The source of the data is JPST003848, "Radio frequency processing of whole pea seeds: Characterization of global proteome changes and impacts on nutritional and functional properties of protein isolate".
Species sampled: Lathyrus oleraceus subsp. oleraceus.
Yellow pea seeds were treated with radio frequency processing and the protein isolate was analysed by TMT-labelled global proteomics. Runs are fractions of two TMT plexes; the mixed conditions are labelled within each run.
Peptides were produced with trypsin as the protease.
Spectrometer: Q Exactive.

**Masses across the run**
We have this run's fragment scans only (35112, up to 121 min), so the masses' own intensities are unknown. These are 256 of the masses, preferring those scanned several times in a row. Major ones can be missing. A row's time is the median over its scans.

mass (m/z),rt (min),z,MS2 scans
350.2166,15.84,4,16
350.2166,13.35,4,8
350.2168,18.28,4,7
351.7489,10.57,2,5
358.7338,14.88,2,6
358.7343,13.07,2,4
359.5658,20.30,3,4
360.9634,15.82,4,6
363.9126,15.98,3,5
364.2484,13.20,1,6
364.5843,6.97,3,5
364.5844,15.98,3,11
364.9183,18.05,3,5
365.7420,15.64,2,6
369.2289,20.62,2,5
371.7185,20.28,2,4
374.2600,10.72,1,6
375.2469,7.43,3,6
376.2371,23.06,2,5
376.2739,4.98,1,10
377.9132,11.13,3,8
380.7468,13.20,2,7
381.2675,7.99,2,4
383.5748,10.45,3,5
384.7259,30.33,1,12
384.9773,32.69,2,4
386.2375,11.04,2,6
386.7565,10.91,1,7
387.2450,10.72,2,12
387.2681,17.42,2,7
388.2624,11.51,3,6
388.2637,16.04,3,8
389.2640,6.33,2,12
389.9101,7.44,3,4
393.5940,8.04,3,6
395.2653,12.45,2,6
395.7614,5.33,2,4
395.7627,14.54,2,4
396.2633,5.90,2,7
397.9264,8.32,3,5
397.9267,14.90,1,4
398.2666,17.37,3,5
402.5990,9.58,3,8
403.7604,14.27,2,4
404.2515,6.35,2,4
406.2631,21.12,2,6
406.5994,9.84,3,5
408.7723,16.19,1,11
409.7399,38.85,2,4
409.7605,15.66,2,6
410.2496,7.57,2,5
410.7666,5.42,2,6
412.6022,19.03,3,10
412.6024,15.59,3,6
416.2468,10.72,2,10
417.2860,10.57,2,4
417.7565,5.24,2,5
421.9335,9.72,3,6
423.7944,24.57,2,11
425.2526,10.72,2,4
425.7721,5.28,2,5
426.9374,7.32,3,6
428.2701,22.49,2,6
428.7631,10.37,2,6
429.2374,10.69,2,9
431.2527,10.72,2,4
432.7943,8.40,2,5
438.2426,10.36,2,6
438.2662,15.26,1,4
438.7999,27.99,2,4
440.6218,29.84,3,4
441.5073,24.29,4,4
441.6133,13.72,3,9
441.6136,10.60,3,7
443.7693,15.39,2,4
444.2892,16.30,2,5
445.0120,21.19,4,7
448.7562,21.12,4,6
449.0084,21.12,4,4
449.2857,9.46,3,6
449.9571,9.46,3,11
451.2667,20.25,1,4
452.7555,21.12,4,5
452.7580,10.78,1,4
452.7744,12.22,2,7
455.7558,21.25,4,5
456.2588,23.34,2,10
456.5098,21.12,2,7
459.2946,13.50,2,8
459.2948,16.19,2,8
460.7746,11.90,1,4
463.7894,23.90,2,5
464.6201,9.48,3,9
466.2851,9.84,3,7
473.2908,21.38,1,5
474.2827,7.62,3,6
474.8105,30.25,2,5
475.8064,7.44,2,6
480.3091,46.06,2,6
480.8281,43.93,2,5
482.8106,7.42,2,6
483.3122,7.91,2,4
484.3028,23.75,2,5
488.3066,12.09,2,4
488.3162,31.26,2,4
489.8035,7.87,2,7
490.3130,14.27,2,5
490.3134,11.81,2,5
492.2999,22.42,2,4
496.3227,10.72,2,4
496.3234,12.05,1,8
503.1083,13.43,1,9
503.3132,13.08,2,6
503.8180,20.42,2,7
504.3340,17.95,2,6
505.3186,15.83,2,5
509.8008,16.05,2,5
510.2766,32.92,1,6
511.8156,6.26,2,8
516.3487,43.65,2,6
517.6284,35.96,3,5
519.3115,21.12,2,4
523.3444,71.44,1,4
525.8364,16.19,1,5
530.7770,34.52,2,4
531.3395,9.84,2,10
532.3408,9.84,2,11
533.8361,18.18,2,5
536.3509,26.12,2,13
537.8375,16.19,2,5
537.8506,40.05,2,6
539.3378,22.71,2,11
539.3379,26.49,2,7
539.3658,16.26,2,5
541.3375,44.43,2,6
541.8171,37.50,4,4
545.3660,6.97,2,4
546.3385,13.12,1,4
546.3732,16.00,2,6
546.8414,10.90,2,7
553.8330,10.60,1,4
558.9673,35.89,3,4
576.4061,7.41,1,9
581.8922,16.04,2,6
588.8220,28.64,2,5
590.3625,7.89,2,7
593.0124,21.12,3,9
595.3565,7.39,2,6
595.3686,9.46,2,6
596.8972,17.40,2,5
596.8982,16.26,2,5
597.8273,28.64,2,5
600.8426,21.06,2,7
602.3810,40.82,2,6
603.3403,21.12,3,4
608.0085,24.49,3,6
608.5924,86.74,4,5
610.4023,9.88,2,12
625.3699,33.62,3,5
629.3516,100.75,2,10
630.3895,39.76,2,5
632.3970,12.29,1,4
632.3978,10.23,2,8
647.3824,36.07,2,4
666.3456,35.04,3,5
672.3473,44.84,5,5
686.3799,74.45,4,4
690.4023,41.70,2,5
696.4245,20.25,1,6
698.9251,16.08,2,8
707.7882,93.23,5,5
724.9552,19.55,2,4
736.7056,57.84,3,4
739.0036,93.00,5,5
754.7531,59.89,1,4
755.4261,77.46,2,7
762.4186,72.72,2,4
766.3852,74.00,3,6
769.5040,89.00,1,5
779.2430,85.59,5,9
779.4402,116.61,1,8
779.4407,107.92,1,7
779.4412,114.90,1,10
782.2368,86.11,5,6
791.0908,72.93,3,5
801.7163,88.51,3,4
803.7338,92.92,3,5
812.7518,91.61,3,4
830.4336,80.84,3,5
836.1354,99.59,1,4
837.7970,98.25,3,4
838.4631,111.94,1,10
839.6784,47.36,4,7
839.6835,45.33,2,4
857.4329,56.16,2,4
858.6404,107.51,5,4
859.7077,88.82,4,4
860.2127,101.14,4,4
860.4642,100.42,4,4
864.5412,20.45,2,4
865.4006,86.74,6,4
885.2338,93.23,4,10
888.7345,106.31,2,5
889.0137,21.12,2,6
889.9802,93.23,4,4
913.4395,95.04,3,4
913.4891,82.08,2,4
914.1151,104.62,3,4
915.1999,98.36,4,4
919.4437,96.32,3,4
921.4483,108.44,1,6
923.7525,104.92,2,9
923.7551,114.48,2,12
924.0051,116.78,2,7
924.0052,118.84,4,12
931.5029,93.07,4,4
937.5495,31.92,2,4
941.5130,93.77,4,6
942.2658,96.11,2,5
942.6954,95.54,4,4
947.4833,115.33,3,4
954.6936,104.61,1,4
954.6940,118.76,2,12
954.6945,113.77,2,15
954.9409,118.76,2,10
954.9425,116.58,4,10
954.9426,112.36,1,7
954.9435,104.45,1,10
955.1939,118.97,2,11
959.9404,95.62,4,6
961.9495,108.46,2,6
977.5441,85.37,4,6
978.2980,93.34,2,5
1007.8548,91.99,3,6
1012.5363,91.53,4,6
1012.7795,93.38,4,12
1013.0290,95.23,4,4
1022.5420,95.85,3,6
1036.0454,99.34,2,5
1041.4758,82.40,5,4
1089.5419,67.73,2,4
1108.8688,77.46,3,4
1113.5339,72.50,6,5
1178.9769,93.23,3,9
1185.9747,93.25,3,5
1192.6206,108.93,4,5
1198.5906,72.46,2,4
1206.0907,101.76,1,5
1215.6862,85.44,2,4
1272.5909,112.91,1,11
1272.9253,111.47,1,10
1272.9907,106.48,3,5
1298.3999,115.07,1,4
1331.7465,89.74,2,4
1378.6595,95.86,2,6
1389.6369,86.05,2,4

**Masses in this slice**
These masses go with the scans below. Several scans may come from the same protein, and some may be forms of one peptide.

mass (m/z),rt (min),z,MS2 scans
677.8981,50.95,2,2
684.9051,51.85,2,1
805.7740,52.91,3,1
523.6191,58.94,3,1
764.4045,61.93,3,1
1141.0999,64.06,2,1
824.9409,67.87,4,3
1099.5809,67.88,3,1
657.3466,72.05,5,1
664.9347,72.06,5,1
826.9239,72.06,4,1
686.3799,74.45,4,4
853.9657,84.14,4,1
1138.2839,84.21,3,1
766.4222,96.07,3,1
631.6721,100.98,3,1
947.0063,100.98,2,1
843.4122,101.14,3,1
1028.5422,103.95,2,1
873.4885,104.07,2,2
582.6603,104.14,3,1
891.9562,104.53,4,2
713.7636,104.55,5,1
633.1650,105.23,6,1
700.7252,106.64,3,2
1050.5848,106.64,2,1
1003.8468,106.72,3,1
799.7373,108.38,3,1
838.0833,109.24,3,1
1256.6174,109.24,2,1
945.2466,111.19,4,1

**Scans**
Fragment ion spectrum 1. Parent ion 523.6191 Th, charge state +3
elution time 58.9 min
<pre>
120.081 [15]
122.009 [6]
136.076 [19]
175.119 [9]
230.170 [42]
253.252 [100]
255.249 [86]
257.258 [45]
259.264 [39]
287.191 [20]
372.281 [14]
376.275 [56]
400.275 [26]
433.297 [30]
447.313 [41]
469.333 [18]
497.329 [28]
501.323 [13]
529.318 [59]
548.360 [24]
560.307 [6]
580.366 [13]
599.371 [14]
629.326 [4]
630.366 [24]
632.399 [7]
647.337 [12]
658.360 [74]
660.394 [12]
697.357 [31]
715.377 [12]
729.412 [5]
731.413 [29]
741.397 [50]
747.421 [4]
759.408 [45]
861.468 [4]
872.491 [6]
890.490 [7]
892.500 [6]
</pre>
Annotation:
y1 +K[+229.1629]	376.275
y2 +A	447.313
y3 +T	548.360
y4 +C[+45.9877]	697.357
b1 +[+229.1629]-G	287.191
b2 +L	400.275
b3 +E	529.318
b4 +E	658.360
b5 +T	759.408
b6 +I	872.491
b5-H2O	741.397
a2	372.281
a3	501.323
a4	630.366
a5	731.413
whole tag	230.170
Matches:
#1 [+229.1629]-GLEETIC[+45.9877]TAK[+229.1629] (0.90)
Protein: a variant or close relative of Legumin A (LEGA, P02857)

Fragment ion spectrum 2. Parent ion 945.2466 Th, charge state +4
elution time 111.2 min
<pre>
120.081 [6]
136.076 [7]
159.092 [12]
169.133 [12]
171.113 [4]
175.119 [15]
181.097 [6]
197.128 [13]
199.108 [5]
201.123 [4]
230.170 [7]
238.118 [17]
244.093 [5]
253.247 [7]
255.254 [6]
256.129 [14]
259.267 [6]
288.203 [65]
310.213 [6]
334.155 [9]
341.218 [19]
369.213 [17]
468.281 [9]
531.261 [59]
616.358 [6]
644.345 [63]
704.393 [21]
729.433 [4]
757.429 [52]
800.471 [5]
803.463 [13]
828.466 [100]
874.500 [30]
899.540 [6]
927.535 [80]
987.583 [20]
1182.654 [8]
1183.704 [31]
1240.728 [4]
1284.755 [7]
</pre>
Annotation:
y1 +R	175.119
y2 +I	288.203
y6	704.393
y7 +V	803.463
y8 +A	874.500
y9 +I	987.583
y11 +PV	1183.704
y12 +T	1284.755
b3 +[TMT6plex]-EGD	531.261
b4 +I	644.345
b5 +I	757.429
b6 +A	828.466
b7 +V	927.535
b10 +PTG	1182.654
a5	729.433
a6	800.471
a7	899.540
int VP-CO	169.133
int AV	171.113
int PT-H2O	181.097
int VP	197.128
int PT	199.108
int SL	201.123
int PTG-H2O	238.118
int DQ	244.093
int PTG	256.129
int PVI	310.213
int FW	334.155
int AVPT	369.213
int PTGIV	468.281
immonium F	120.081
immonium Y	136.076
immonium W	159.092
whole tag	230.170
Matches:
#1 [TMT6plex]-EGDIIAVPTGIVFWMYNDQDTPVIAVSLTDIR (0.90)
Protein: Legumin A (LEGA, P02857) (or a close relative)

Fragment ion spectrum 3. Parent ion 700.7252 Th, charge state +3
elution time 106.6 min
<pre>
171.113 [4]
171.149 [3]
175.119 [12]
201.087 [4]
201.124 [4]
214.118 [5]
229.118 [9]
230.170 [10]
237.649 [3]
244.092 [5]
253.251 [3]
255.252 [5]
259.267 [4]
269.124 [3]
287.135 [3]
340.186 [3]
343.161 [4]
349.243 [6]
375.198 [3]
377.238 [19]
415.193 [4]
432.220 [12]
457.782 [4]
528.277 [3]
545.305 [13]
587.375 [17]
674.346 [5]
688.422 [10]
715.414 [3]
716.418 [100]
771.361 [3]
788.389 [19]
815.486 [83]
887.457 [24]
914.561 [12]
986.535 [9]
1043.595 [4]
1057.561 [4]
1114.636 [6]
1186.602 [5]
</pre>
Annotation:
y1 +R	175.119
y3 +AE	375.198
y4 +G	432.220
y5 +I	545.305
y6 +E	674.346
y7 +N	788.389
y8 +V	887.457
y10 +AV	1057.561
y11 +E	1186.602
b1 +[TMT6plex]-F	377.238
b3 +PL	587.375
b4 +E	716.418
b5 +V	815.486
b6 +V	914.561
b7 +E	1043.595
b8 +A	1114.636
y2-NH3	287.135
y4-NH3	415.193
y5-NH3	528.277
y7-NH3	771.361
a1	349.243
a4	688.422
int AV	171.113
int EA	201.087
int EV-CO	201.124
int VN	214.118
int EV	229.118
int NE	244.092
int PLE	340.186
int VNE	343.161
whole tag	230.170
Matches:
#1 [TMT6plex]-FPLEVVEAVVNEIGAER (0.99)
Protein: 12-oxophytodienoate reductase 11 (PsOPR4, Q76FR8)

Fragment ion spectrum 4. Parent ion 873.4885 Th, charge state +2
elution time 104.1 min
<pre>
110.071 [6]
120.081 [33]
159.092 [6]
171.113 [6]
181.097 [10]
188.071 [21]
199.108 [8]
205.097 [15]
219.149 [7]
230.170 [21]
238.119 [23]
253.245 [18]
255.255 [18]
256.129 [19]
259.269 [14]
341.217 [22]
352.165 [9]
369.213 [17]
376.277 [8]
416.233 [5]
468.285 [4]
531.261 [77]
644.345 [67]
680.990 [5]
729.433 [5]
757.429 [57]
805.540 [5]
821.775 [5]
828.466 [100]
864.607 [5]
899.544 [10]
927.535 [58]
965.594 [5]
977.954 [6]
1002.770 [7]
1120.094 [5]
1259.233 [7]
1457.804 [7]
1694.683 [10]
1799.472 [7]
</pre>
Against scan 2, this peptide measures about 2031.99 Da lighter. Recurring here: scan 2's b3, b4, b5, b6 and b7.
Annotation:
y1 +W	205.097
y2 +F	352.165
b2 +[TMT6plex]-EG	416.233
b3 +D	531.261
b4 +I	644.345
b5 +I	757.429
b6 +A	828.466
b7 +V	927.535
a5	729.433
a7	899.544
int AV	171.113
int PT-H2O	181.097
int PT	199.108
int PTG-H2O	238.119
int PTG	256.129
int AVPT	369.213
immonium F	120.081
immonium W	159.092
whole tag	230.170
Matches:
#1 [TMT6plex]-EGDIIAVPTGIVFW (0.99)
Protein: Legumin A (LEGA, P02857) (or a close relative)

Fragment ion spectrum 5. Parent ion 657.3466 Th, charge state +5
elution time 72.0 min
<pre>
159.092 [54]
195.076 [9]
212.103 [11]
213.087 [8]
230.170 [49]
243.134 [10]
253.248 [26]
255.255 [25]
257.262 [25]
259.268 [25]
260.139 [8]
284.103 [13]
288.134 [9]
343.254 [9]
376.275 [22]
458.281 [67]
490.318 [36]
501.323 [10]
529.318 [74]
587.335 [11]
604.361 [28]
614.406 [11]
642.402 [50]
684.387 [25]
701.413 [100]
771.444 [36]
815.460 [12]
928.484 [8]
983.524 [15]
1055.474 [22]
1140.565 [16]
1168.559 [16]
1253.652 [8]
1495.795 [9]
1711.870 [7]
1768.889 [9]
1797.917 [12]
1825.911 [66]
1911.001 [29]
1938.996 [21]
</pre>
Annotation:
y1 +K[TMT6plex]	376.275
y2 +N	490.318
y3 +N	604.361
y4 +P	701.413
y5 +N	815.460
b1 +[TMT6plex]-L	343.254
b2 +D	458.281
b3 +A	529.318
b4 +L	642.402
b5 +E	771.444
b7 +PD	983.524
b11	1495.795
b13 +SE	1711.870
b14 +G	1768.889
b15 +G	1825.911
b16 +L	1938.996
y3-NH3	587.335
y4-NH3	684.387
a3	501.323
a4	614.406
a15	1797.917
a16	1911.001
int NP	212.103
int PD	213.087
int LE	243.134
int TW-CO	260.139
int TW	288.134
immonium W	159.092
whole tag	230.170
Matches:
#1 [TMT6plex]-LDALEPDNRIESEGGLIETWNPNNK[TMT6plex] (0.99)
Protein: Legumin A (LEGA, P02857)

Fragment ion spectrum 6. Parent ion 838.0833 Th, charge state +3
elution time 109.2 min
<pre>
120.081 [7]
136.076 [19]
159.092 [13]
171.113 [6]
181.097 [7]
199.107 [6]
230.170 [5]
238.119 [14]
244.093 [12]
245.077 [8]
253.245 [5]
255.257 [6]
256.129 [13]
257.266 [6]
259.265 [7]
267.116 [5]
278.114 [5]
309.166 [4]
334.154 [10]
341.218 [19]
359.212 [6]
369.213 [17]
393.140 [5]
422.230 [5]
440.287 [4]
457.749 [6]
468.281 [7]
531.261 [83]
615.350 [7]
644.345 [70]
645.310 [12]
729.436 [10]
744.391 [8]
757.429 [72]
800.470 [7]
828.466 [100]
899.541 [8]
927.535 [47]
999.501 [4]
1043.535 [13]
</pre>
Against scan 4, this peptide measures about 766.27 Da heavier. The peaks in common include scan 4's b3, b4, b5, b6 and b7.
Annotation:
b1 +[TMT6plex]-E	359.212
b3 +GD	531.261
b4 +I	644.345
b5 +I	757.429
b6 +A	828.466
b7 +V	927.535
y2-H2O	244.093
y2-NH3	245.077
a5	729.436
a6	800.470
a7	899.541
int AV	171.113
int PT-H2O	181.097
int PT	199.107
int PTG-H2O	238.119
int PTG	256.129
int YN	278.114
int FW	334.154
int AVPT	369.213
int YND	393.140
int PTGIV	468.281
int PTGIVF	615.350
immonium F	120.081
immonium Y	136.076
immonium W	159.092
whole tag	230.170
Matches:
#1 [TMT6plex]-EGDIIAVPTGIVFWMYNDQD (0.90)
Protein: Legumin A (LEGA, P02857) (or a close relative)

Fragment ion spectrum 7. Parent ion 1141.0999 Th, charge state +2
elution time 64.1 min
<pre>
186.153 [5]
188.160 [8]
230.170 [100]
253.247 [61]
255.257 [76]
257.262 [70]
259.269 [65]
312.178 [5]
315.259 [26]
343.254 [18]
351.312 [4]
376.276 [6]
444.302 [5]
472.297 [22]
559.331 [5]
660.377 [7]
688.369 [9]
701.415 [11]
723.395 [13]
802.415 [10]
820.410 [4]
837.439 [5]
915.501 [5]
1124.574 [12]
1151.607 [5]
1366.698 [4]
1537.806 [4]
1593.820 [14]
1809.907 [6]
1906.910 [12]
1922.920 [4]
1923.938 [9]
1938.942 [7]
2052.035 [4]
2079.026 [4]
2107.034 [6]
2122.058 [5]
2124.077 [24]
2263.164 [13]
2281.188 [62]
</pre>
Annotation: no assignments
Matches: not identified

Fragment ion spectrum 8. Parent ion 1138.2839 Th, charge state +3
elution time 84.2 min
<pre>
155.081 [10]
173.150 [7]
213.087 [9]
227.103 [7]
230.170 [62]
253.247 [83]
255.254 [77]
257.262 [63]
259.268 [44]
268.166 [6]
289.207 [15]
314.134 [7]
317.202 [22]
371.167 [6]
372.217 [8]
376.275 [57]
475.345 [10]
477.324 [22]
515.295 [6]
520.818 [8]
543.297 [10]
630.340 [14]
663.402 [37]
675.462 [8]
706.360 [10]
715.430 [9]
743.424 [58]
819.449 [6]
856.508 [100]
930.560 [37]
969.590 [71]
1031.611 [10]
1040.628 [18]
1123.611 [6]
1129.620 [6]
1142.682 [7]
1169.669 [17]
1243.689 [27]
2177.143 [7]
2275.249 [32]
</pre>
Annotation:
y1 +K[TMT6plex]	376.275
y2 +T	477.324
y3 +W	663.402
y6 +PGI	930.560
y7 +T	1031.611
y9 +PD	1243.689
b5	630.340
b6 +L	743.424
b7 +L	856.508
b8 +I	969.590
b9 +A	1040.628
b10 +E	1169.669
a6	715.430
int PG	155.081
int PD	213.087
int GLP	268.166
int PDT	314.134
whole tag	230.170
Matches:
#1 [TMT6plex]-ASQGGLLIAEATGVSDTAQGLPDTPGIWTK[TMT6plex] (0.90)
Protein: 12-oxophytodienoate reductase 11 (PsOPR4, Q76FR8)

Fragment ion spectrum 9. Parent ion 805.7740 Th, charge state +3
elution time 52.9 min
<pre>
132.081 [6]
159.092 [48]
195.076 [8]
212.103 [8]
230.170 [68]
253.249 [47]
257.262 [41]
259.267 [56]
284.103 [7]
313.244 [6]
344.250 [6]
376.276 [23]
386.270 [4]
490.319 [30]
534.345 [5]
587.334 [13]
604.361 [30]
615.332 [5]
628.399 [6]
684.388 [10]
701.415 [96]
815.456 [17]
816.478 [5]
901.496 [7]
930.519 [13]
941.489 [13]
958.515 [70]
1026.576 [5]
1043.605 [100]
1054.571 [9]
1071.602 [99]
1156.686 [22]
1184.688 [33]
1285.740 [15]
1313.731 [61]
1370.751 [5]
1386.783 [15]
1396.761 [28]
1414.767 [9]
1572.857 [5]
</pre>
Against scan 5, the neutral mass is about 867.40 Da lighter. Recurring here: scan 5's y1, y2, y3, y4 and y5. Shifted by that mass: scan 5's b11 to 628.399 (b3 here), b14 to 901.496 (b6 here), b15 to 958.515 (b7 here), b16 to 1071.602 (b8 here).
Annotation:
y1 +K[TMT6plex]	376.276
y2 +N	490.319
y3 +N	604.361
y4 +P	701.415
y5 +N	815.456
b1 +[TMT6plex]-R	386.270
b3 +IE	628.399
b6 +SEG	901.496
b7 +G	958.515
b8 +L	1071.602
b9 +I	1184.688
b10 +E	1313.731
b11 +T	1414.767
y3-NH3	587.334
y4-NH3	684.388
b7-NH3	941.489
b8-NH3	1054.571
b11-H2O	1396.761
a7	930.519
a8	1043.605
a9	1156.686
a10	1285.740
a11	1386.783
int NP	212.103
immonium W	159.092
whole tag	230.170
Matches:
#1 [TMT6plex]-RIESEGGLIETWNPNNK[TMT6plex] (0.99)
Protein: Legumin A (LEGA, P02857) (or a close relative)

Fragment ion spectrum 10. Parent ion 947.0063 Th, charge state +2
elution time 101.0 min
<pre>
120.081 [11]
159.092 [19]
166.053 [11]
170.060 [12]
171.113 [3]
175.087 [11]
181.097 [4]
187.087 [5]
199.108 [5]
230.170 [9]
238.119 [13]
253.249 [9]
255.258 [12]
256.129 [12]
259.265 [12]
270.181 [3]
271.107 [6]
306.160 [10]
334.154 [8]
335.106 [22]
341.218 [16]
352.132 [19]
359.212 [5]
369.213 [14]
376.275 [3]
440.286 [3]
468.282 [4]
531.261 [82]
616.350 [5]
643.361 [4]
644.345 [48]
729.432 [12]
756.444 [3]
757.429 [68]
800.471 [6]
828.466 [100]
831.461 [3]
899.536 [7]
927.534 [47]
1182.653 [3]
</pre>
Against scan 4, the neutral mass is about 147.04 Da heavier. Shared peaks include scan 4's b3, b4, b5, b6 and b7. Moved by the same mass: scan 4's y1 to 352.132 (y2 here).
Annotation:
y1 +M[Oxidation]	166.053
y2 +W	352.132
b1 +[TMT6plex]-E	359.212
b3 +GD	531.261
b4 +I	644.345
b5 +I	757.429
b6 +A	828.466
b7 +V	927.534
b10 +PTG	1182.653
a4	616.350
a5	729.432
a6	800.471
a7	899.536
int AV	171.113
int PT-H2O	181.097
int PT	199.108
int PTG-H2O	238.119
int PTG	256.129
int GIV	270.181
int FW-CO	306.160
int FW	334.154
int AVPT	369.213
int PTGIV	468.282
immonium F	120.081
immonium W	159.092
whole tag	230.170
Matches:
#1 [TMT6plex]-EGDIIAVPTGIVFWM[Oxidation] (0.50)
#2 [TMT6plex]-EGDIIAVPTGIVFW[Oxidation]M (0.45)
Positional isomers that this scan does not fully resolve.
Protein: Legumin A (LEGA, P02857) (or a close relative)

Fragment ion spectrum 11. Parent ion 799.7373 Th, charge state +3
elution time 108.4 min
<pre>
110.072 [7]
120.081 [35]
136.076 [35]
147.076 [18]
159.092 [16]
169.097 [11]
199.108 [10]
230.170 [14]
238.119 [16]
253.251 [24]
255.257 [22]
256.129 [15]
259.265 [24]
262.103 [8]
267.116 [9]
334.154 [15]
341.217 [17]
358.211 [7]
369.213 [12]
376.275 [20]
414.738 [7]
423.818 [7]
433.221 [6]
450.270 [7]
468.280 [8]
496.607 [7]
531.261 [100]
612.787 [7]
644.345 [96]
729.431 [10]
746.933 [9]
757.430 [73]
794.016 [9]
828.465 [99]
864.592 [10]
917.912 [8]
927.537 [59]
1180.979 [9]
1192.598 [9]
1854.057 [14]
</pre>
Relative to scan 6, the neutral mass is about 115.04 Da lighter. Recurring here: scan 6's b3, b4, b5, b6 and b7.
Annotation:
y1 +Q	147.076
y2 +D	262.103
b3 +[TMT6plex]-EGD	531.261
b4 +I	644.345
b5 +I	757.430
b6 +A	828.465
b7 +V	927.537
a5	729.431
int PT	199.108
int PTG-H2O	238.119
int PTG	256.129
int FW	334.154
int AVPT	369.213
int VFW	433.221
int PTGIV	468.280
immonium F	120.081
immonium Y	136.076
immonium W	159.092
whole tag	230.170
Matches:
#1 [TMT6plex]-EGDIIAVPTGIVFWMYNDQ (0.90)
Protein: Legumin A (LEGA, P02857) (or a close relative)

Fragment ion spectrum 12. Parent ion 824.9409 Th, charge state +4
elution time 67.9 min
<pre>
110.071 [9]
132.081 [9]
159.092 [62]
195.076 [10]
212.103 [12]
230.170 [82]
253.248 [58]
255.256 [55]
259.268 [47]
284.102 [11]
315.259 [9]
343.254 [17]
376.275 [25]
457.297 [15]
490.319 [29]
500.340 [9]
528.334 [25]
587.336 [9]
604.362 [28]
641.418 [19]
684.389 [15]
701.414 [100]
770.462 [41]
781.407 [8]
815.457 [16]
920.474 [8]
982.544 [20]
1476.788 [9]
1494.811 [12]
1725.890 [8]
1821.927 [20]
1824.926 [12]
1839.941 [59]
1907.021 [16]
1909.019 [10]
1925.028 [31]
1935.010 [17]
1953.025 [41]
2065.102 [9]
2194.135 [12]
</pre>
Annotation: no assignments
Matches: not identified

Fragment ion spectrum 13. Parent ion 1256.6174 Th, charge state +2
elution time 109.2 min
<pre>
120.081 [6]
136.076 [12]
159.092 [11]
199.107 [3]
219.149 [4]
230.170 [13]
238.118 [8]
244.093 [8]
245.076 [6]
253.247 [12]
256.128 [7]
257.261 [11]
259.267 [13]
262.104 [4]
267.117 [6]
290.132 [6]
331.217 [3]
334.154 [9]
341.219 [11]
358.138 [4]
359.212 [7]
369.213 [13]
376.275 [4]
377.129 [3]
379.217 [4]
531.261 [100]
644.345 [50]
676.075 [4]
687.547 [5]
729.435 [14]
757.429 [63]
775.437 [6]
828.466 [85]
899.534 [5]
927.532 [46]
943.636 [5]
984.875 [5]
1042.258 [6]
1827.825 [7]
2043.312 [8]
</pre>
The same neutral mass as scan 6, at another charge and at about the same time. Recurring here: that scan's b1, b3, b4, b5, b6 and b7.
Annotation:
y2 +QD	262.104
y3 +D	377.129
b1 +[TMT6plex]-E	359.212
b3 +GD	531.261
b4 +I	644.345
b5 +I	757.429
b6 +A	828.466
b7 +V	927.532
y2-H2O	244.093
y2-NH3	245.076
a1	331.217
a5	729.435
a7	899.534
int PT	199.107
int PTG-H2O	238.118
int PTG	256.128
int FW	334.154
int NDQ	358.138
int AVPT	369.213
immonium F	120.081
immonium Y	136.076
immonium W	159.092
whole tag	230.170
Matches:
#1 [TMT6plex]-EGDIIAVPTGIVFWMYNDQD (0.90)
Protein: Legumin A (LEGA, P02857) (or a close relative)

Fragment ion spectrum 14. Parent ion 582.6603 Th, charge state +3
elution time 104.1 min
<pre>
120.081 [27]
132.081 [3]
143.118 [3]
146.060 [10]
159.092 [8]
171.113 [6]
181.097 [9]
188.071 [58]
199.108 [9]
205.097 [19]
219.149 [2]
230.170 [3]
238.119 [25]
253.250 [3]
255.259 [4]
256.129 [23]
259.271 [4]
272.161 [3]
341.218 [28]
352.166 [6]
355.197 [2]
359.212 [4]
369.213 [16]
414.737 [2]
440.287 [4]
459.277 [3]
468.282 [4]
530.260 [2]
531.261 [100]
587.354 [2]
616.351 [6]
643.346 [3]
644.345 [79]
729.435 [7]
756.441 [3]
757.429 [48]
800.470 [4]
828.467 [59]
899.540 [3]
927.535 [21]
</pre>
Same neutral mass as scan 4, in a different charge state and at about the same time. Recurring here: scan 4's b3, b4, b5, b6, b7, y1 and y2.
Annotation:
y1 +W	205.097
y2 +F	352.166
b1 +[TMT6plex]-E	359.212
b3 +GD	531.261
b4 +I	644.345
b5 +I	757.429
b6 +A	828.467
b7 +V	927.535
a4	616.351
a5	729.435
a6	800.470
a7	899.540
int AV-CO	143.118
int AV	171.113
int PT-H2O	181.097
int PT	199.108
int PTG-H2O	238.119
int PTG	256.129
int TGI	272.161
int VPTG	355.197
int AVPT	369.213
int PTGIV	468.282
immonium F	120.081
immonium W	159.092
whole tag	230.170
Matches:
#1 [TMT6plex]-EGDIIAVPTGIVFW (0.99)
Protein: Legumin A (LEGA, P02857) (or a close relative)

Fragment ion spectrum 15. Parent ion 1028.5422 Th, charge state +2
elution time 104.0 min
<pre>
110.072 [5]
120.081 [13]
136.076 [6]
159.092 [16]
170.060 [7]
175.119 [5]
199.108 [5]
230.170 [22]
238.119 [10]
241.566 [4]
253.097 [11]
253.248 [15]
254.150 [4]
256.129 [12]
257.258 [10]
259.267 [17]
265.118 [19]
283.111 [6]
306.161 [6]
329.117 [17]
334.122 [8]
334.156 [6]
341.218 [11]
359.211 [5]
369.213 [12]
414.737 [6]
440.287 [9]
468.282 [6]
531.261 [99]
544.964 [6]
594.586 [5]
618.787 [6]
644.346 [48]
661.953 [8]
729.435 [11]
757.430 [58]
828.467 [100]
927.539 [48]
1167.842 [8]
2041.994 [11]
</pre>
Compared with scan 4, the neutral mass is about 310.11 Da heavier. The peaks in common include that scan's b3, b4, b5, b6 and b7.
Annotation:
y2 +M[Oxidation]Y	329.117
b1 +[TMT6plex]-E	359.211
b3 +GD	531.261
b4 +I	644.346
b5 +I	757.430
b6 +A	828.467
b7 +V	927.539
y2-CH4SO	265.118
a5	729.435
int PT	199.108
int PTG-H2O	238.119
int PTG	256.129
int FW-CO	306.161
int WM[Oxidation]	334.122
int FW	334.156
int AVPT	369.213
int PTGIV	468.282
immonium F	120.081
immonium Y	136.076
immonium W	159.092
whole tag	230.170
Matches:
#1 [TMT6plex]-EGDIIAVPTGIVFWM[Oxidation]Y (0.90)
Protein: Legumin A (LEGA, P02857) (or a close relative)

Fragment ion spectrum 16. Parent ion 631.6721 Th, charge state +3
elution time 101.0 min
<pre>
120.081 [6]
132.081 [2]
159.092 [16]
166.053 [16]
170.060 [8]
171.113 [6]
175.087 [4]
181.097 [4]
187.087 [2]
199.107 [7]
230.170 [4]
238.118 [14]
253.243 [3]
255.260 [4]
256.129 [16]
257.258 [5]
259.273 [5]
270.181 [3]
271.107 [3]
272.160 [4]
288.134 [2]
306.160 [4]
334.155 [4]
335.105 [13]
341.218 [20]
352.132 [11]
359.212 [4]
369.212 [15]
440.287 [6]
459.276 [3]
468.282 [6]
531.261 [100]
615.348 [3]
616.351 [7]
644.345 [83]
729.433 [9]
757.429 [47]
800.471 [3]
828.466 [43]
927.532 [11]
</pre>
Compared with scan 15, the neutral mass is about 163.08 Da lighter. The peaks in common include scan 15's b1, b3, b4, b5, b6 and b7.
Annotation:
y1 +M[Oxidation]	166.053
y2 +W	352.132
b1 +[TMT6plex]-E	359.212
b3 +GD	531.261
b4 +I	644.345
b5 +I	757.429
b6 +A	828.466
b7 +V	927.532
y2-CH4SO	288.134
a4	616.351
a5	729.433
a6	800.471
int AV	171.113
int PT-H2O	181.097
int PT	199.107
int PTG-H2O	238.118
int PTG	256.129
int GIV	270.181
int TGI	272.160
int FW-CO	306.160
int FW	334.155
int AVPT	369.212
int PTGIV	468.282
int PTGIVF	615.348
immonium F	120.081
immonium W	159.092
whole tag	230.170
Matches:
#1 [TMT6plex]-EGDIIAVPTGIVFWM[Oxidation] (0.85)
#2 [TMT6plex]-EGDIIAVPTGIVFW[Oxidation]M (0.15)
Positional isomers that this scan does not fully resolve.
Protein: Legumin A (LEGA, P02857) (or a close relative)

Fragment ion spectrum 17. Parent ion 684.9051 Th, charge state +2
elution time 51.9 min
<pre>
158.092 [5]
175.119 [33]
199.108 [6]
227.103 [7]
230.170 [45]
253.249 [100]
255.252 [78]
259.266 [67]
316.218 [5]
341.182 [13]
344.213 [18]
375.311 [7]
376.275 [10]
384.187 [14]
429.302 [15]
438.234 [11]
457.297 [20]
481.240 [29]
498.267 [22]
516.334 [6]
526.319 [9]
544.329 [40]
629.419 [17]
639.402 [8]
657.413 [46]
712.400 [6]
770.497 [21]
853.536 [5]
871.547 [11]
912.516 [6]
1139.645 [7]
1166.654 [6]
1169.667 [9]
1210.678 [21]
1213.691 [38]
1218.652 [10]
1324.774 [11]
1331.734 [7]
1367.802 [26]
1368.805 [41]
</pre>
Annotation: no assignments
Matches: no confident match

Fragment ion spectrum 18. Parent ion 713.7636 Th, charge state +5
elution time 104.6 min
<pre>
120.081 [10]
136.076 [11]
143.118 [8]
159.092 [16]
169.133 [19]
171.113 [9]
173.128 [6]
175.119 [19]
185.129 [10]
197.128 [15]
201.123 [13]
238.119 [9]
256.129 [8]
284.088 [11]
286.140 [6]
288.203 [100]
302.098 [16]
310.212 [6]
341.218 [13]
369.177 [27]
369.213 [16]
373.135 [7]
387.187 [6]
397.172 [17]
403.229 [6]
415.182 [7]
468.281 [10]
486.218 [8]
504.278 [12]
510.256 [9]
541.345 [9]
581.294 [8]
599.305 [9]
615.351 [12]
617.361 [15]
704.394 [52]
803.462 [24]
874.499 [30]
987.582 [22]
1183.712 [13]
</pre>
Relative to scan 2, this peptide measures about 213.18 Da lighter. The peaks in common include scan 2's y1, y2, y6, y7, y8, y9 and y11.
Annotation:
y1 +R	175.119
y2 +I	288.203
y3 +D	403.229
y4 +T	504.278
y5 +L	617.361
y6 +S	704.394
y7 +V	803.462
y8 +A	874.499
y9 +I	987.582
y11 +PV	1183.712
b3 +EGD	302.098
b4 +I	415.182
b6 +IA	599.305
b3-H2O	284.088
b4-H2O	397.172
b5-H2O	510.256
b6-H2O	581.294
a4	387.187
int AV-CO	143.118
int VP-CO	169.133
int AV	171.113
int SL-CO	173.128
int IA	185.129
int VP	197.128
int SL	201.123
int PTG-H2O	238.119
int PTG	256.129
int GDI	286.140
int PVI	310.212
int AVPT	369.213
int PTGIV	468.281
int PTGIVF	615.351
immonium F	120.081
immonium Y	136.076
immonium W	159.092
Matches:
#1 EGDIIAVPTGIVFWM[Oxidation]YNDQDTPVIAVSLTDIR (0.55)
#2 EGDIIAVPTGIVFW[Oxidation]MYNDQDTPVIAVSLTDIR (0.15)
#3 EGDIIAVP[Oxidation]TGIVFWMYNDQDTPVIAVSLTDIR (0.15)
Positional isomers that this scan does not fully resolve.
Protein: Legumin A (LEGA, P02857) (or a close relative)

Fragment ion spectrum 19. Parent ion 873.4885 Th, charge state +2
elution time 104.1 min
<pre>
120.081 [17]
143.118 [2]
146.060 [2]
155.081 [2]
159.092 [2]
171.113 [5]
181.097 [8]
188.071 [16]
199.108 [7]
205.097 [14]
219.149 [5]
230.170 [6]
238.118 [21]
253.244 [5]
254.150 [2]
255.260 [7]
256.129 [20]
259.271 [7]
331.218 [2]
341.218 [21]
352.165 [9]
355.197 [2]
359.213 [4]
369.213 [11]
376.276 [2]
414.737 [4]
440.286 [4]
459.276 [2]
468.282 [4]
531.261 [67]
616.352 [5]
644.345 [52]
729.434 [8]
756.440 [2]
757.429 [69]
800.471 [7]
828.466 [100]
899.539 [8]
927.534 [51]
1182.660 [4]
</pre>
The same precursor as scan 4 and at about the same time. Shared peaks include scan 4's b3, b4, b5, b6, b7, y1 and y2.
Annotation:
y1 +W	205.097
y2 +F	352.165
b1 +[TMT6plex]-E	359.213
b3 +GD	531.261
b4 +I	644.345
b5 +I	757.429
b6 +A	828.466
b7 +V	927.534
b10 +PTG	1182.660
a1	331.218
a4	616.352
a5	729.434
a6	800.471
a7	899.539
int AV-CO	143.118
int AV	171.113
int PT-H2O	181.097
int PT	199.108
int PTG-H2O	238.118
int PTG	256.129
int VPTG	355.197
int AVPT	369.213
int PTGIV	468.282
immonium F	120.081
immonium W	159.092
whole tag	230.170
Matches:
#1 [TMT6plex]-EGDIIAVPTGIVFW (0.99)
Protein: Legumin A (LEGA, P02857) (or a close relative)

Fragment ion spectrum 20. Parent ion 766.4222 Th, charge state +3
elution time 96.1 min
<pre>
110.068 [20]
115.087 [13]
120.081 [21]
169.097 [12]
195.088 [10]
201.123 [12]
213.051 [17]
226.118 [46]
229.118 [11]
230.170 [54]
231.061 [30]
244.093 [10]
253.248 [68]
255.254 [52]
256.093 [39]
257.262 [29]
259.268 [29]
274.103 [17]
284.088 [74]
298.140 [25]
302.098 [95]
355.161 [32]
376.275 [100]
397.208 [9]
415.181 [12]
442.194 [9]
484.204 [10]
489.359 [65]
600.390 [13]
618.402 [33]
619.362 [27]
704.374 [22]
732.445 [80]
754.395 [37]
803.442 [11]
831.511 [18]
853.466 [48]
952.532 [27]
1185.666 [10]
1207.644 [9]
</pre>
Annotation:
y1 +K[TMT6plex]	376.275
y4 +GAD	619.362
y5 +I	732.445
b4	754.395
b5 +V	853.466
b6 +V	952.532
int GAD	244.093
immonium F	120.081
whole tag	230.170
Matches:
#1 [TMT6plex]-FTFEVVEAVANEIGADK[TMT6plex] (0.90)
Protein: a variant or close relative of 12-oxophytodienoate reductase 11 (PsOPR4, Q76FR8)

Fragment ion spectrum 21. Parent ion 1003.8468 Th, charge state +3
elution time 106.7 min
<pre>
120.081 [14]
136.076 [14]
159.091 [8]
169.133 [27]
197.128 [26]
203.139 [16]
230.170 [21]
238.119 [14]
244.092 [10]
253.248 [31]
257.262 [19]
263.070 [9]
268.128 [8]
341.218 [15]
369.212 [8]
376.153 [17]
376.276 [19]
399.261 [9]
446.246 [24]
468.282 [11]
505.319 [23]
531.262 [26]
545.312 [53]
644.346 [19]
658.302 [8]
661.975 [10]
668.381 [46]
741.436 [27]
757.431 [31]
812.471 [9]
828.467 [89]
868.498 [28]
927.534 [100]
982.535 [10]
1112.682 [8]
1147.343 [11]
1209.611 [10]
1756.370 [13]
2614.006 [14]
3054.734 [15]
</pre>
Compared with scan 15, the neutral mass is about 953.45 Da heavier. Recurring here: that scan's b3, b4, b5, b6 and b7.
Annotation:
y2 +IA	203.139
y4 +PV	399.261
b3 +[TMT6plex]-EGD	531.262
b4 +I	644.346
b5 +I	757.431
b6 +A	828.467
b7 +V	927.534
int AVPT	369.212
int PTGIV	468.282
immonium F	120.081
immonium Y	136.076
immonium W	159.091
whole tag	230.170
Matches:
#1 [TMT6plex]-EGDIIAVPTGIVFWM[Oxidation]YNDQDTPVIA (0.60)
#2 [TMT6plex]-EGDIIAVPTGIVFW[Oxidation]MYNDQDTPVIA (0.15)
#3 [TMT6plex]-EGDIIAVP[Oxidation]TGIVFWMYNDQDTPVIA (0.15)
Positional isomers that this scan does not fully resolve.
Protein: Legumin A (LEGA, P02857) (or a close relative)

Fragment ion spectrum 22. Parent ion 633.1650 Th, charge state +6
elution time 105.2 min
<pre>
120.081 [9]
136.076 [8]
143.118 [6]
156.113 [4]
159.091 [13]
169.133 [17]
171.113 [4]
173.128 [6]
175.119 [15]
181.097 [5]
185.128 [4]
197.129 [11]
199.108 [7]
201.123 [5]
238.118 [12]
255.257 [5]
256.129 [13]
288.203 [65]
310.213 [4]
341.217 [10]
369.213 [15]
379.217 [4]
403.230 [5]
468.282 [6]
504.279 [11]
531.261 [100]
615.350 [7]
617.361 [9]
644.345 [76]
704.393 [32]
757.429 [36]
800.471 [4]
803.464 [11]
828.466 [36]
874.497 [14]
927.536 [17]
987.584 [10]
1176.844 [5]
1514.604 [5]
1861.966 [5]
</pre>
Compared with scan 2, the neutral mass is about 15.99 Da heavier. The peaks in common include scan 2's b6, b7, y1, y2, y6, y7, y8 and y9.
Annotation:
y1 +R	175.119
y2 +I	288.203
y3 +D	403.230
y4 +T	504.279
y5 +L	617.361
y6 +S	704.393
y7 +V	803.464
y8 +A	874.497
y9 +I	987.584
b3 +[TMT6plex]-EGD	531.261
b4 +I	644.345
b5 +I	757.429
b6 +A	828.466
b7 +V	927.536
a6	800.471
int AV-CO	143.118
int VP-CO	169.133
int AV	171.113
int SL-CO	173.128
int PT-H2O	181.097
int IA	185.128
int VP	197.129
int PT	199.108
int SL	201.123
int PTG-H2O	238.118
int PTG	256.129
int PVI	310.213
int AVPT	369.213
int PTGIV	468.282
int PTGIVF	615.350
immonium F	120.081
immonium Y	136.076
immonium W	159.091
Matches:
#1 [TMT6plex]-EGDIIAVPTGIVFWM[Oxidation]YNDQDTPVIAVSLTDIR (0.90)
Protein: Legumin A (LEGA, P02857) (or a close relative)

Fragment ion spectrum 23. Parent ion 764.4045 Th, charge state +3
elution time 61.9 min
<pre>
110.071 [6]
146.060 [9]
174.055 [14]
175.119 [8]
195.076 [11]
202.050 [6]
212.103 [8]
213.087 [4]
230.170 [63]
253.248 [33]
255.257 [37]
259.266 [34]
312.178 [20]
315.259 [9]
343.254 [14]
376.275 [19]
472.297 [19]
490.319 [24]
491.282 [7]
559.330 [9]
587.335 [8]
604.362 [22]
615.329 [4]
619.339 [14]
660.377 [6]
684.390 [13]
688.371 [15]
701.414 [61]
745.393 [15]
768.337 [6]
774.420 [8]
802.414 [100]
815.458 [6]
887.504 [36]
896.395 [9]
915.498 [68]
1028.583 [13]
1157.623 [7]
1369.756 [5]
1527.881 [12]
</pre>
Compared with scan 9, the neutral mass is about 124.11 Da lighter. Shared peaks include that scan's y1, y2, y3, y4 and y5.
Annotation:
y1 +K[TMT6plex]	376.275
y2 +N	490.319
y3 +N	604.362
y4 +P	701.414
y5 +N	815.458
b1 +[TMT6plex]-I	343.254
b2 +E	472.297
b3 +S	559.330
b4 +E	688.371
b5 +G	745.393
b6 +G	802.414
b7 +L	915.498
b8 +I	1028.583
b9 +E	1157.623
y3-NH3	587.335
y4-NH3	684.390
a1	315.259
a4	660.377
a6	774.420
a7	887.504
int NP	212.103
whole tag	230.170
Matches:
#1 [TMT6plex]-IESEGGLIETW[Dioxidation]NPNNK[TMT6plex] (0.90)
Protein: Legumin A (LEGA, P02857) (or a close relative)

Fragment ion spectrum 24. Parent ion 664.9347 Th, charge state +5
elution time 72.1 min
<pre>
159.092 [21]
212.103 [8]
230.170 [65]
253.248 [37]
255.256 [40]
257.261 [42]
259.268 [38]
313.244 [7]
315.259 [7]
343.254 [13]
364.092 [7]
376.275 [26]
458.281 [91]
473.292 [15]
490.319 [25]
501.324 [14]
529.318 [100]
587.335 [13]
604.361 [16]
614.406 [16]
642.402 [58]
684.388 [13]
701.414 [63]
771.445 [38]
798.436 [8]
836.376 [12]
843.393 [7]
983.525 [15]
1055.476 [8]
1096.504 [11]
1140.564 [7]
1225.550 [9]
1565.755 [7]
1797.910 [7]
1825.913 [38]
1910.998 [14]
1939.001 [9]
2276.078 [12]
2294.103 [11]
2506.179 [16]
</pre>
Compared with scan 5, the neutral mass is about 37.94 Da heavier. Shared peaks include that scan's b5, b7, b15, b16, y1, y2, y3 and y4.
Annotation:
y1 +K[TMT6plex]	376.275
y2 +N	490.319
y3 +N	604.361
y4 +P	701.414
b1 +[TMT6plex]-L	343.254
b2 +D	458.281
b3 +A	529.318
b4 +L	642.402
b5 +E	771.445
b7 +PD	983.525
b15	1825.913
b16 +L	1939.001
b20	2506.179
y2-NH3	473.292
y3-NH3	587.335
y4-NH3	684.388
y5-NH3	798.436
a1	315.259
a3	501.324
a4	614.406
a15	1797.910
a16	1910.998
int NP	212.103
immonium W	159.092
whole tag	230.170
Matches:
#1 [TMT6plex]-LDALEPDNRIESEGGLIETWNPNNK[TMT6plex] + a calcium ion in place of two protons (+37.947 Da) (site open) (0.90)
Protein: Legumin A (LEGA, P02857)

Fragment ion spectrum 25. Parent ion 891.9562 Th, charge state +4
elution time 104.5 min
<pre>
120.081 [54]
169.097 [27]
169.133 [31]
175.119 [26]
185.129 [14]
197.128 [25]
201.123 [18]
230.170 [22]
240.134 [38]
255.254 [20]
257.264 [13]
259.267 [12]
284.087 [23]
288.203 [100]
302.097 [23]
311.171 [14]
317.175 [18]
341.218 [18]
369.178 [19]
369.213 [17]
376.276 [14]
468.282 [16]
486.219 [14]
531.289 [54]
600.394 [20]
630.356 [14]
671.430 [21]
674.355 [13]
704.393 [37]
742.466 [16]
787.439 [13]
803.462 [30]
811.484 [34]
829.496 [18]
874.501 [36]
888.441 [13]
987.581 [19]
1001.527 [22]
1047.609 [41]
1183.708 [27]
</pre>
Compared with scan 22, this peptide measures about 229.15 Da lighter. Recurring here: scan 22's y1, y2, y6, y7, y8 and y9.
Annotation:
y1 +R	175.119
y2 +I	288.203
y6	704.393
y7 +V	803.462
y8 +A	874.501
y9 +I	987.581
y11 +PV	1183.708
b3 +EGD	302.097
b3-H2O	284.087
int AVPT	369.213
int PTGIV	468.282
immonium F	120.081
Matches:
#1 EGDIIAVPTGIVFWM[Oxidation]YNDQDTPVIAVSLTDIR (0.55)
#2 EGDIIAVPTGIVFW[Oxidation]MYNDQDTPVIAVSLTDIR (0.15)
#3 EGDIIAVP[Oxidation]TGIVFWMYNDQDTPVIAVSLTDIR (0.15)
Positional isomers that this scan does not fully resolve.
Protein: Legumin A (LEGA, P02857) (or a close relative)

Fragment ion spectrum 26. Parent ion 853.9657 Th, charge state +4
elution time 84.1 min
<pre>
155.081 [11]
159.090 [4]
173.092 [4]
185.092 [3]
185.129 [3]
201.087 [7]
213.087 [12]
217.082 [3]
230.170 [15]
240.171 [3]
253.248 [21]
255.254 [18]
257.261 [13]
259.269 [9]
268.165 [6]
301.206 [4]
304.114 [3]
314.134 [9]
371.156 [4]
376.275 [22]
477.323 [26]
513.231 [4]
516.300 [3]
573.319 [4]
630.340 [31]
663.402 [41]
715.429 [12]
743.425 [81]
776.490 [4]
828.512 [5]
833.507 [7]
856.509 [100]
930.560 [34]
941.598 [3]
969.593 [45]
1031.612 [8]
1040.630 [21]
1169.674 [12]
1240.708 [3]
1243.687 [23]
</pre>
The same neutral mass as scan 8, at another charge and at about the same time. Recurring here: scan 8's b9, b10, y1, y2, y3, y6, y7 and y9.
Annotation:
y1 +K[TMT6plex]	376.275
y2 +T	477.323
y3 +W	663.402
y4 +I	776.490
y5 +G	833.507
y6 +P	930.560
y7 +T	1031.612
y9 +PD	1243.687
b1 +[TMT6plex]-A	301.206
b3 +SQ	516.300
b4 +G	573.319
b5 +G	630.340
b6 +L	743.425
b7 +L	856.509
b8 +I	969.593
b9 +A	1040.630
b10 +E	1169.674
b11 +A	1240.708
a6	715.429
a7	828.512
a8	941.598
int PG	155.081
int AT	173.092
int PD-CO	185.092
int IA	185.129
int AE	201.087
int PD	213.087
int DT	217.082
int GLP	268.165
int SDT	304.114
int PDT	314.134
int DTPG	371.156
immonium W	159.090
whole tag	230.170
Matches:
#1 [TMT6plex]-ASQGGLLIAEATGVSDTAQGLPDTPGIWTK[TMT6plex] (0.99)
Protein: 12-oxophytodienoate reductase 11 (PsOPR4, Q76FR8)

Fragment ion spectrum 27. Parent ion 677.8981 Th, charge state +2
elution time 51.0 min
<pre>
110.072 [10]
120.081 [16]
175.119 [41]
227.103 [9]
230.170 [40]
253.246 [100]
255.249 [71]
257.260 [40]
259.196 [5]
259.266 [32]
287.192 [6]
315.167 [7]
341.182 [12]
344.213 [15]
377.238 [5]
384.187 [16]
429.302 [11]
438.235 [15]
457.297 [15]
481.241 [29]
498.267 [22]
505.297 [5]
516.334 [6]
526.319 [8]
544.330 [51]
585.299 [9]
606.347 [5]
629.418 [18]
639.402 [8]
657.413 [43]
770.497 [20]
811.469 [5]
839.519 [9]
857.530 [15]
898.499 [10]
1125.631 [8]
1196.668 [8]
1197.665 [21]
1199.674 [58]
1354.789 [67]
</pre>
Annotation:
y1 +R	175.119
y4 +PPE	498.267
y5 +S	585.299
y7 +II	811.469
y8 +S	898.499
b1 +[TMT6plex]-G	287.192
b2 +G	344.213
b3 +L	457.297
b4 +S	544.330
b5 +I	657.413
b6 +I	770.497
b7 +S	857.530
y3-NH3	384.187
y4-NH3	481.241
y6-NH3(2+)	341.182
b4-H2O	526.319
b5-H2O	639.402
b7-H2O	839.519
a1	259.196
a3	429.302
a4	516.334
a5	629.418
p	1354.789
whole tag	230.170
Matches:
#1 [TMT6plex]-GGLSIISPPER (0.99)
Protein: a variant or close relative of Legumin A (LEGA, P02857)

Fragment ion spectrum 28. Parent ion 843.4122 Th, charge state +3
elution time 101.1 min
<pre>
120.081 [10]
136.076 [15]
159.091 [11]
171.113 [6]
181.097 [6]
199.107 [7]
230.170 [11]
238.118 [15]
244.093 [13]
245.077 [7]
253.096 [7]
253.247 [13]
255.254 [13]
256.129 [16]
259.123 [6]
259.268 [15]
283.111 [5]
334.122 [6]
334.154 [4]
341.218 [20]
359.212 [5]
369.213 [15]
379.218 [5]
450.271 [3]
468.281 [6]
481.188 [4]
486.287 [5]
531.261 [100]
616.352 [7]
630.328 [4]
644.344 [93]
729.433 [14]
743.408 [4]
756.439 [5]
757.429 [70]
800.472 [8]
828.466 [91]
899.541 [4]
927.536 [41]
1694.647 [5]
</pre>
Against scan 6, the neutral mass is about 15.99 Da heavier. Recurring here: that scan's b1, b3, b4, b5, b6 and b7.
Annotation:
b1 +[TMT6plex]-E	359.212
b3 +GD	531.261
b4 +I	644.344
b5 +I	757.429
b6 +A	828.466
b7 +V	927.536
y2-H2O	244.093
y2-NH3	245.077
a4	616.352
a5	729.433
a6	800.472
a7	899.541
int AV	171.113
int PT-H2O	181.097
int PT	199.107
int PTG-H2O	238.118
int PTG	256.129
int WM[Oxidation]	334.122
int FW	334.154
int AVPT	369.213
int PTGIV	468.281
int FWM[Oxidation]	481.188
immonium F	120.081
immonium Y	136.076
immonium W	159.091
whole tag	230.170
Matches:
#1 [TMT6plex]-EGDIIAVPTGIVFWM[Oxidation]YNDQD (0.55)
#2 [TMT6plex]-EGDIIAVPTGIVFW[Oxidation]MYNDQD (0.15)
#3 [TMT6plex]-EGDIIAVP[Oxidation]TGIVFWMYNDQD (0.15)
Positional isomers that this scan does not fully resolve.
Protein: Legumin A (LEGA, P02857) (or a close relative)

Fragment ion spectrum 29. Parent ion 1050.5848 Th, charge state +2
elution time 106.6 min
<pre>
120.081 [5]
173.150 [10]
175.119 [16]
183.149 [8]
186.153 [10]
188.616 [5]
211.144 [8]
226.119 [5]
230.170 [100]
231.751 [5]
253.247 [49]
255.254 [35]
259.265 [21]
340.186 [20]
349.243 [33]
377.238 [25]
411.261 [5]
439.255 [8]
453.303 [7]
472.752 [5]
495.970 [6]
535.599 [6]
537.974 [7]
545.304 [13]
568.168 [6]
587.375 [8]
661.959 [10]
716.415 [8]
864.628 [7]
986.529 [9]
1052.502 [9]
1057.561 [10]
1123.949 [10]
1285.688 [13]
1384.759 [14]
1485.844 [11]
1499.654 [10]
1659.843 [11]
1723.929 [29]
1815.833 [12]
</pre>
Same neutral mass as scan 3, at another charge and at about the same time. Shared peaks include that scan's b1, b3, b4, y1, y5 and y10.
Annotation:
y1 +R	175.119
y5	545.304
y9	986.529
y10 +A	1057.561
y12 +VE	1285.688
y13 +V	1384.759
y16 +PLE	1723.929
b1 +[TMT6plex]-F	377.238
b3 +PL	587.375
b4 +E	716.415
a1	349.243
int PLE	340.186
int PLEV	439.255
immonium F	120.081
whole tag	230.170
Matches:
#1 [TMT6plex]-FPLEVVEAVVNEIGAER (0.99)
Protein: 12-oxophytodienoate reductase 11 (PsOPR4, Q76FR8)

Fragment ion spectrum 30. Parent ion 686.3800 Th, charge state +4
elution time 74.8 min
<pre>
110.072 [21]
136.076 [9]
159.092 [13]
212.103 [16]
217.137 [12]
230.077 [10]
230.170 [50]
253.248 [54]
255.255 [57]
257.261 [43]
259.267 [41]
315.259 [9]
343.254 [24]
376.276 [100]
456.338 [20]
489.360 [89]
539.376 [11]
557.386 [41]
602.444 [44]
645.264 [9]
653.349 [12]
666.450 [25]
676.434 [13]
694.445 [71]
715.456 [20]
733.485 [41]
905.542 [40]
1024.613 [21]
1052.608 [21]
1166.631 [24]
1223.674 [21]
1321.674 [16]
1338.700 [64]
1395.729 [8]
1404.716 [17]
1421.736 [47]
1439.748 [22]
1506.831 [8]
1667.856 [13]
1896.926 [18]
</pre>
Annotation:
y1 +K[TMT6plex]	376.276
y2 +I	489.360
y3 +L	602.444
y4 +M	733.485
b1 +[TMT6plex]-I	343.254
b2 +I	456.338
b3 +T	557.386
b4 +H	694.445
b6 +PN	905.542
b7 +F	1052.608
b9 +NG	1223.674
b10 +N[Deamidated]	1338.700
b11 +T	1439.748
b13 +LD	1667.856
b15 +ND	1896.926
b3-H2O	539.376
b4-H2O	676.434
b10-NH3	1321.674
b11-H2O	1421.736
a1	315.259
a4	666.450
a7	1024.613
int PN	212.103
int DN	230.077
int PNFNGN[Deamidated]	645.264
immonium H	110.072
whole tag	230.170
Matches:
#1 [TMT6plex]-IITHPNFNGN[Deamidated]TLDNDIMLIK[TMT6plex] (0.55)
#2 [TMT6plex]-IITHPNFN[Deamidated]GNTLDNDIMLIK[TMT6plex] (0.40)
Positional isomers that this scan does not fully resolve.
Protein: Trypsin (P00761, Sus scrofa), a common contaminant

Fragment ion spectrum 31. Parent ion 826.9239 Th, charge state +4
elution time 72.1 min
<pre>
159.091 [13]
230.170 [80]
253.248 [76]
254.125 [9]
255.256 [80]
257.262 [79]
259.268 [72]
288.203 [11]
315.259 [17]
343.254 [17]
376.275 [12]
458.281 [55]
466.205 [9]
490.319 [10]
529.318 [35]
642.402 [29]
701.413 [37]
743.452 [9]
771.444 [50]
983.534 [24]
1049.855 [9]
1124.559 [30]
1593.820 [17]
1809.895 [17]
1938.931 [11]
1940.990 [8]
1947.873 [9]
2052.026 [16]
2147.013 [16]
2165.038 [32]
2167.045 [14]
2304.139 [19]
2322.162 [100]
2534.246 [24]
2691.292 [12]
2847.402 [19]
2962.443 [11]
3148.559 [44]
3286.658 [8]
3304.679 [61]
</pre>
Relative to scan 5, this peptide measures about 21.97 Da heavier. The peaks in common include scan 5's b1, b2, b3, b4, b5, y1, y2 and y4.
Annotation:
y1 +K[TMT6plex]	376.275
y2 +N	490.319
y4 +PN	701.413
y12	1593.820
y14 +SE	1809.895
y15 +E	1938.931
y16 +I	2052.026
y18 +NR	2322.162
y20 +PD	2534.246
y23 +ALE	2847.402
y24 +D	2962.443
b1 +[TMT6plex]-L	343.254
b2 +D	458.281
b3 +A	529.318
b4 +L	642.402
b5 +E	771.444
b19	2304.139
a1	315.259
a5	743.452
p	3304.679
immonium W	159.091
whole tag	230.170
Matches:
#1 [TMT6plex]-LDALEPDNRIESEGGLIETWNPNNK[TMT6plex] + a sodium ion in place of a proton (+21.982 Da) (site open) (0.90)
Protein: Legumin A (LEGA, P02857)

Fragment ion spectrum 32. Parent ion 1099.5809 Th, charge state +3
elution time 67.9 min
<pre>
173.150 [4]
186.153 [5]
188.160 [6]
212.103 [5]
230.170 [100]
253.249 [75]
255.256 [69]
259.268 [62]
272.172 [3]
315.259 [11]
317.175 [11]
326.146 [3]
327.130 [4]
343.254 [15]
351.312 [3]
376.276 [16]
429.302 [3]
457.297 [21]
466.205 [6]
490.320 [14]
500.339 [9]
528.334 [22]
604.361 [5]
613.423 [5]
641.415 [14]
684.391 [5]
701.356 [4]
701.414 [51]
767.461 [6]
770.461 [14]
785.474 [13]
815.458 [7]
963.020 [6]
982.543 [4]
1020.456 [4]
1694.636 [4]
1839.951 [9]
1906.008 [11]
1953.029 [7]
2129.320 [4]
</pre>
Annotation: no assignments
Matches: no reliable match

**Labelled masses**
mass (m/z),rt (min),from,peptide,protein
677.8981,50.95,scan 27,[TMT6plex]-GGLSIISPPER,a variant or close relative of LEGA
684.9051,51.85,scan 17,unlabelled,-
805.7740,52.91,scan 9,[TMT6plex]-RIESEGGLIETWNPNNK[TMT6plex],LEGA (or a close relative)
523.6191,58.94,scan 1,[+229.1629]-GLEETIC[+45.9877]TAK[+229.1629],a variant or close relative of LEGA
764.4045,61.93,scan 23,[TMT6plex]-IESEGGLIETW[Dioxidation]NPNNK[TMT6plex],LEGA (or a close relative)
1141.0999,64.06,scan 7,unlabelled,-
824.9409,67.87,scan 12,unlabelled,-
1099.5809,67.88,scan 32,unlabelled,-
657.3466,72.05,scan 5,[TMT6plex]-LDALEPDNRIESEGGLIETWNPNNK[TMT6plex],LEGA
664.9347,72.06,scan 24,"[TMT6plex]-LDALEPDNRIESEGGLIETWNPNNK[TMT6plex] plus a calcium ion in place of two protons (+37.947 Da), site not determined",LEGA
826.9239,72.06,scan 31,[TMT6plex]-LDALEPDNRIESEGGLIETWNPNNK[TMT6plex] + a sodium ion in place of a proton (+21.982 Da) (site open),LEGA
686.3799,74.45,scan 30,[TMT6plex]-IITHPNFNGN[Deamidated]TLDNDIMLIK[TMT6plex] (site uncertain),"Trypsin (P00761) of Sus scrofa, a contaminant"
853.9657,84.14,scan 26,[TMT6plex]-ASQGGLLIAEATGVSDTAQGLPDTPGIWTK[TMT6plex],PsOPR4
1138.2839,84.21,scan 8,[TMT6plex]-ASQGGLLIAEATGVSDTAQGLPDTPGIWTK[TMT6plex],PsOPR4
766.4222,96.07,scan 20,[TMT6plex]-FTFEVVEAVANEIGADK[TMT6plex],a variant or close relative of PsOPR4
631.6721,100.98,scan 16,[TMT6plex]-EGDIIAVPTGIVFWM[Oxidation] (site uncertain),LEGA (or a close relative)
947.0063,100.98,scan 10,[TMT6plex]-EGDIIAVPTGIVFWM[Oxidation] (site uncertain),LEGA (or a close relative)
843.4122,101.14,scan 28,[TMT6plex]-EGDIIAVPTGIVFWM[Oxidation]YNDQD (site uncertain),LEGA (or a close relative)
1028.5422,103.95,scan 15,[TMT6plex]-EGDIIAVPTGIVFWM[Oxidation]Y,LEGA (or a close relative)
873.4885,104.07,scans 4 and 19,[TMT6plex]-EGDIIAVPTGIVFW,LEGA (or a close relative)
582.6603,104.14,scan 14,[TMT6plex]-EGDIIAVPTGIVFW,LEGA (or a close relative)
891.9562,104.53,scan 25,EGDIIAVPTGIVFWM[Oxidation]YNDQDTPVIAVSLTDIR (site uncertain),LEGA (or a close relative)
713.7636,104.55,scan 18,EGDIIAVPTGIVFWM[Oxidation]YNDQDTPVIAVSLTDIR (site uncertain),LEGA (or a close relative)
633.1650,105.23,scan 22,[TMT6plex]-EGDIIAVPTGIVFWM[Oxidation]YNDQDTPVIAVSLTDIR,LEGA (or a close relative)
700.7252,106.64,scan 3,[TMT6plex]-FPLEVVEAVVNEIGAER,PsOPR4
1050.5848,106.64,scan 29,[TMT6plex]-FPLEVVEAVVNEIGAER,PsOPR4
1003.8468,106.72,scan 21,[TMT6plex]-EGDIIAVPTGIVFWM[Oxidation]YNDQDTPVIA (site uncertain),LEGA (or a close relative)
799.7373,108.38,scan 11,[TMT6plex]-EGDIIAVPTGIVFWMYNDQ,LEGA (or a close relative)
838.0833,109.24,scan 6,[TMT6plex]-EGDIIAVPTGIVFWMYNDQD,LEGA (or a close relative)
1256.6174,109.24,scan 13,[TMT6plex]-EGDIIAVPTGIVFWMYNDQD,LEGA (or a close relative)
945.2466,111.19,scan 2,[TMT6plex]-EGDIIAVPTGIVFWMYNDQDTPVIAVSLTDIR,LEGA (or a close relative)

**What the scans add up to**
- Scans 1, 2, 4, 5, 6, 9, 10, 11, 13, 14, 15, 16, 18, 19, 21, 22, 23, 24, 25, 27, 28 and 31: 12 peptides of Legumin A (LEGA, P02857) or of its close relatives.
- Scans 3, 8, 20, 26 and 29: 3 peptides of 12-oxophytodienoate reductase 11 (PsOPR4, Q76FR8) or of its close relatives.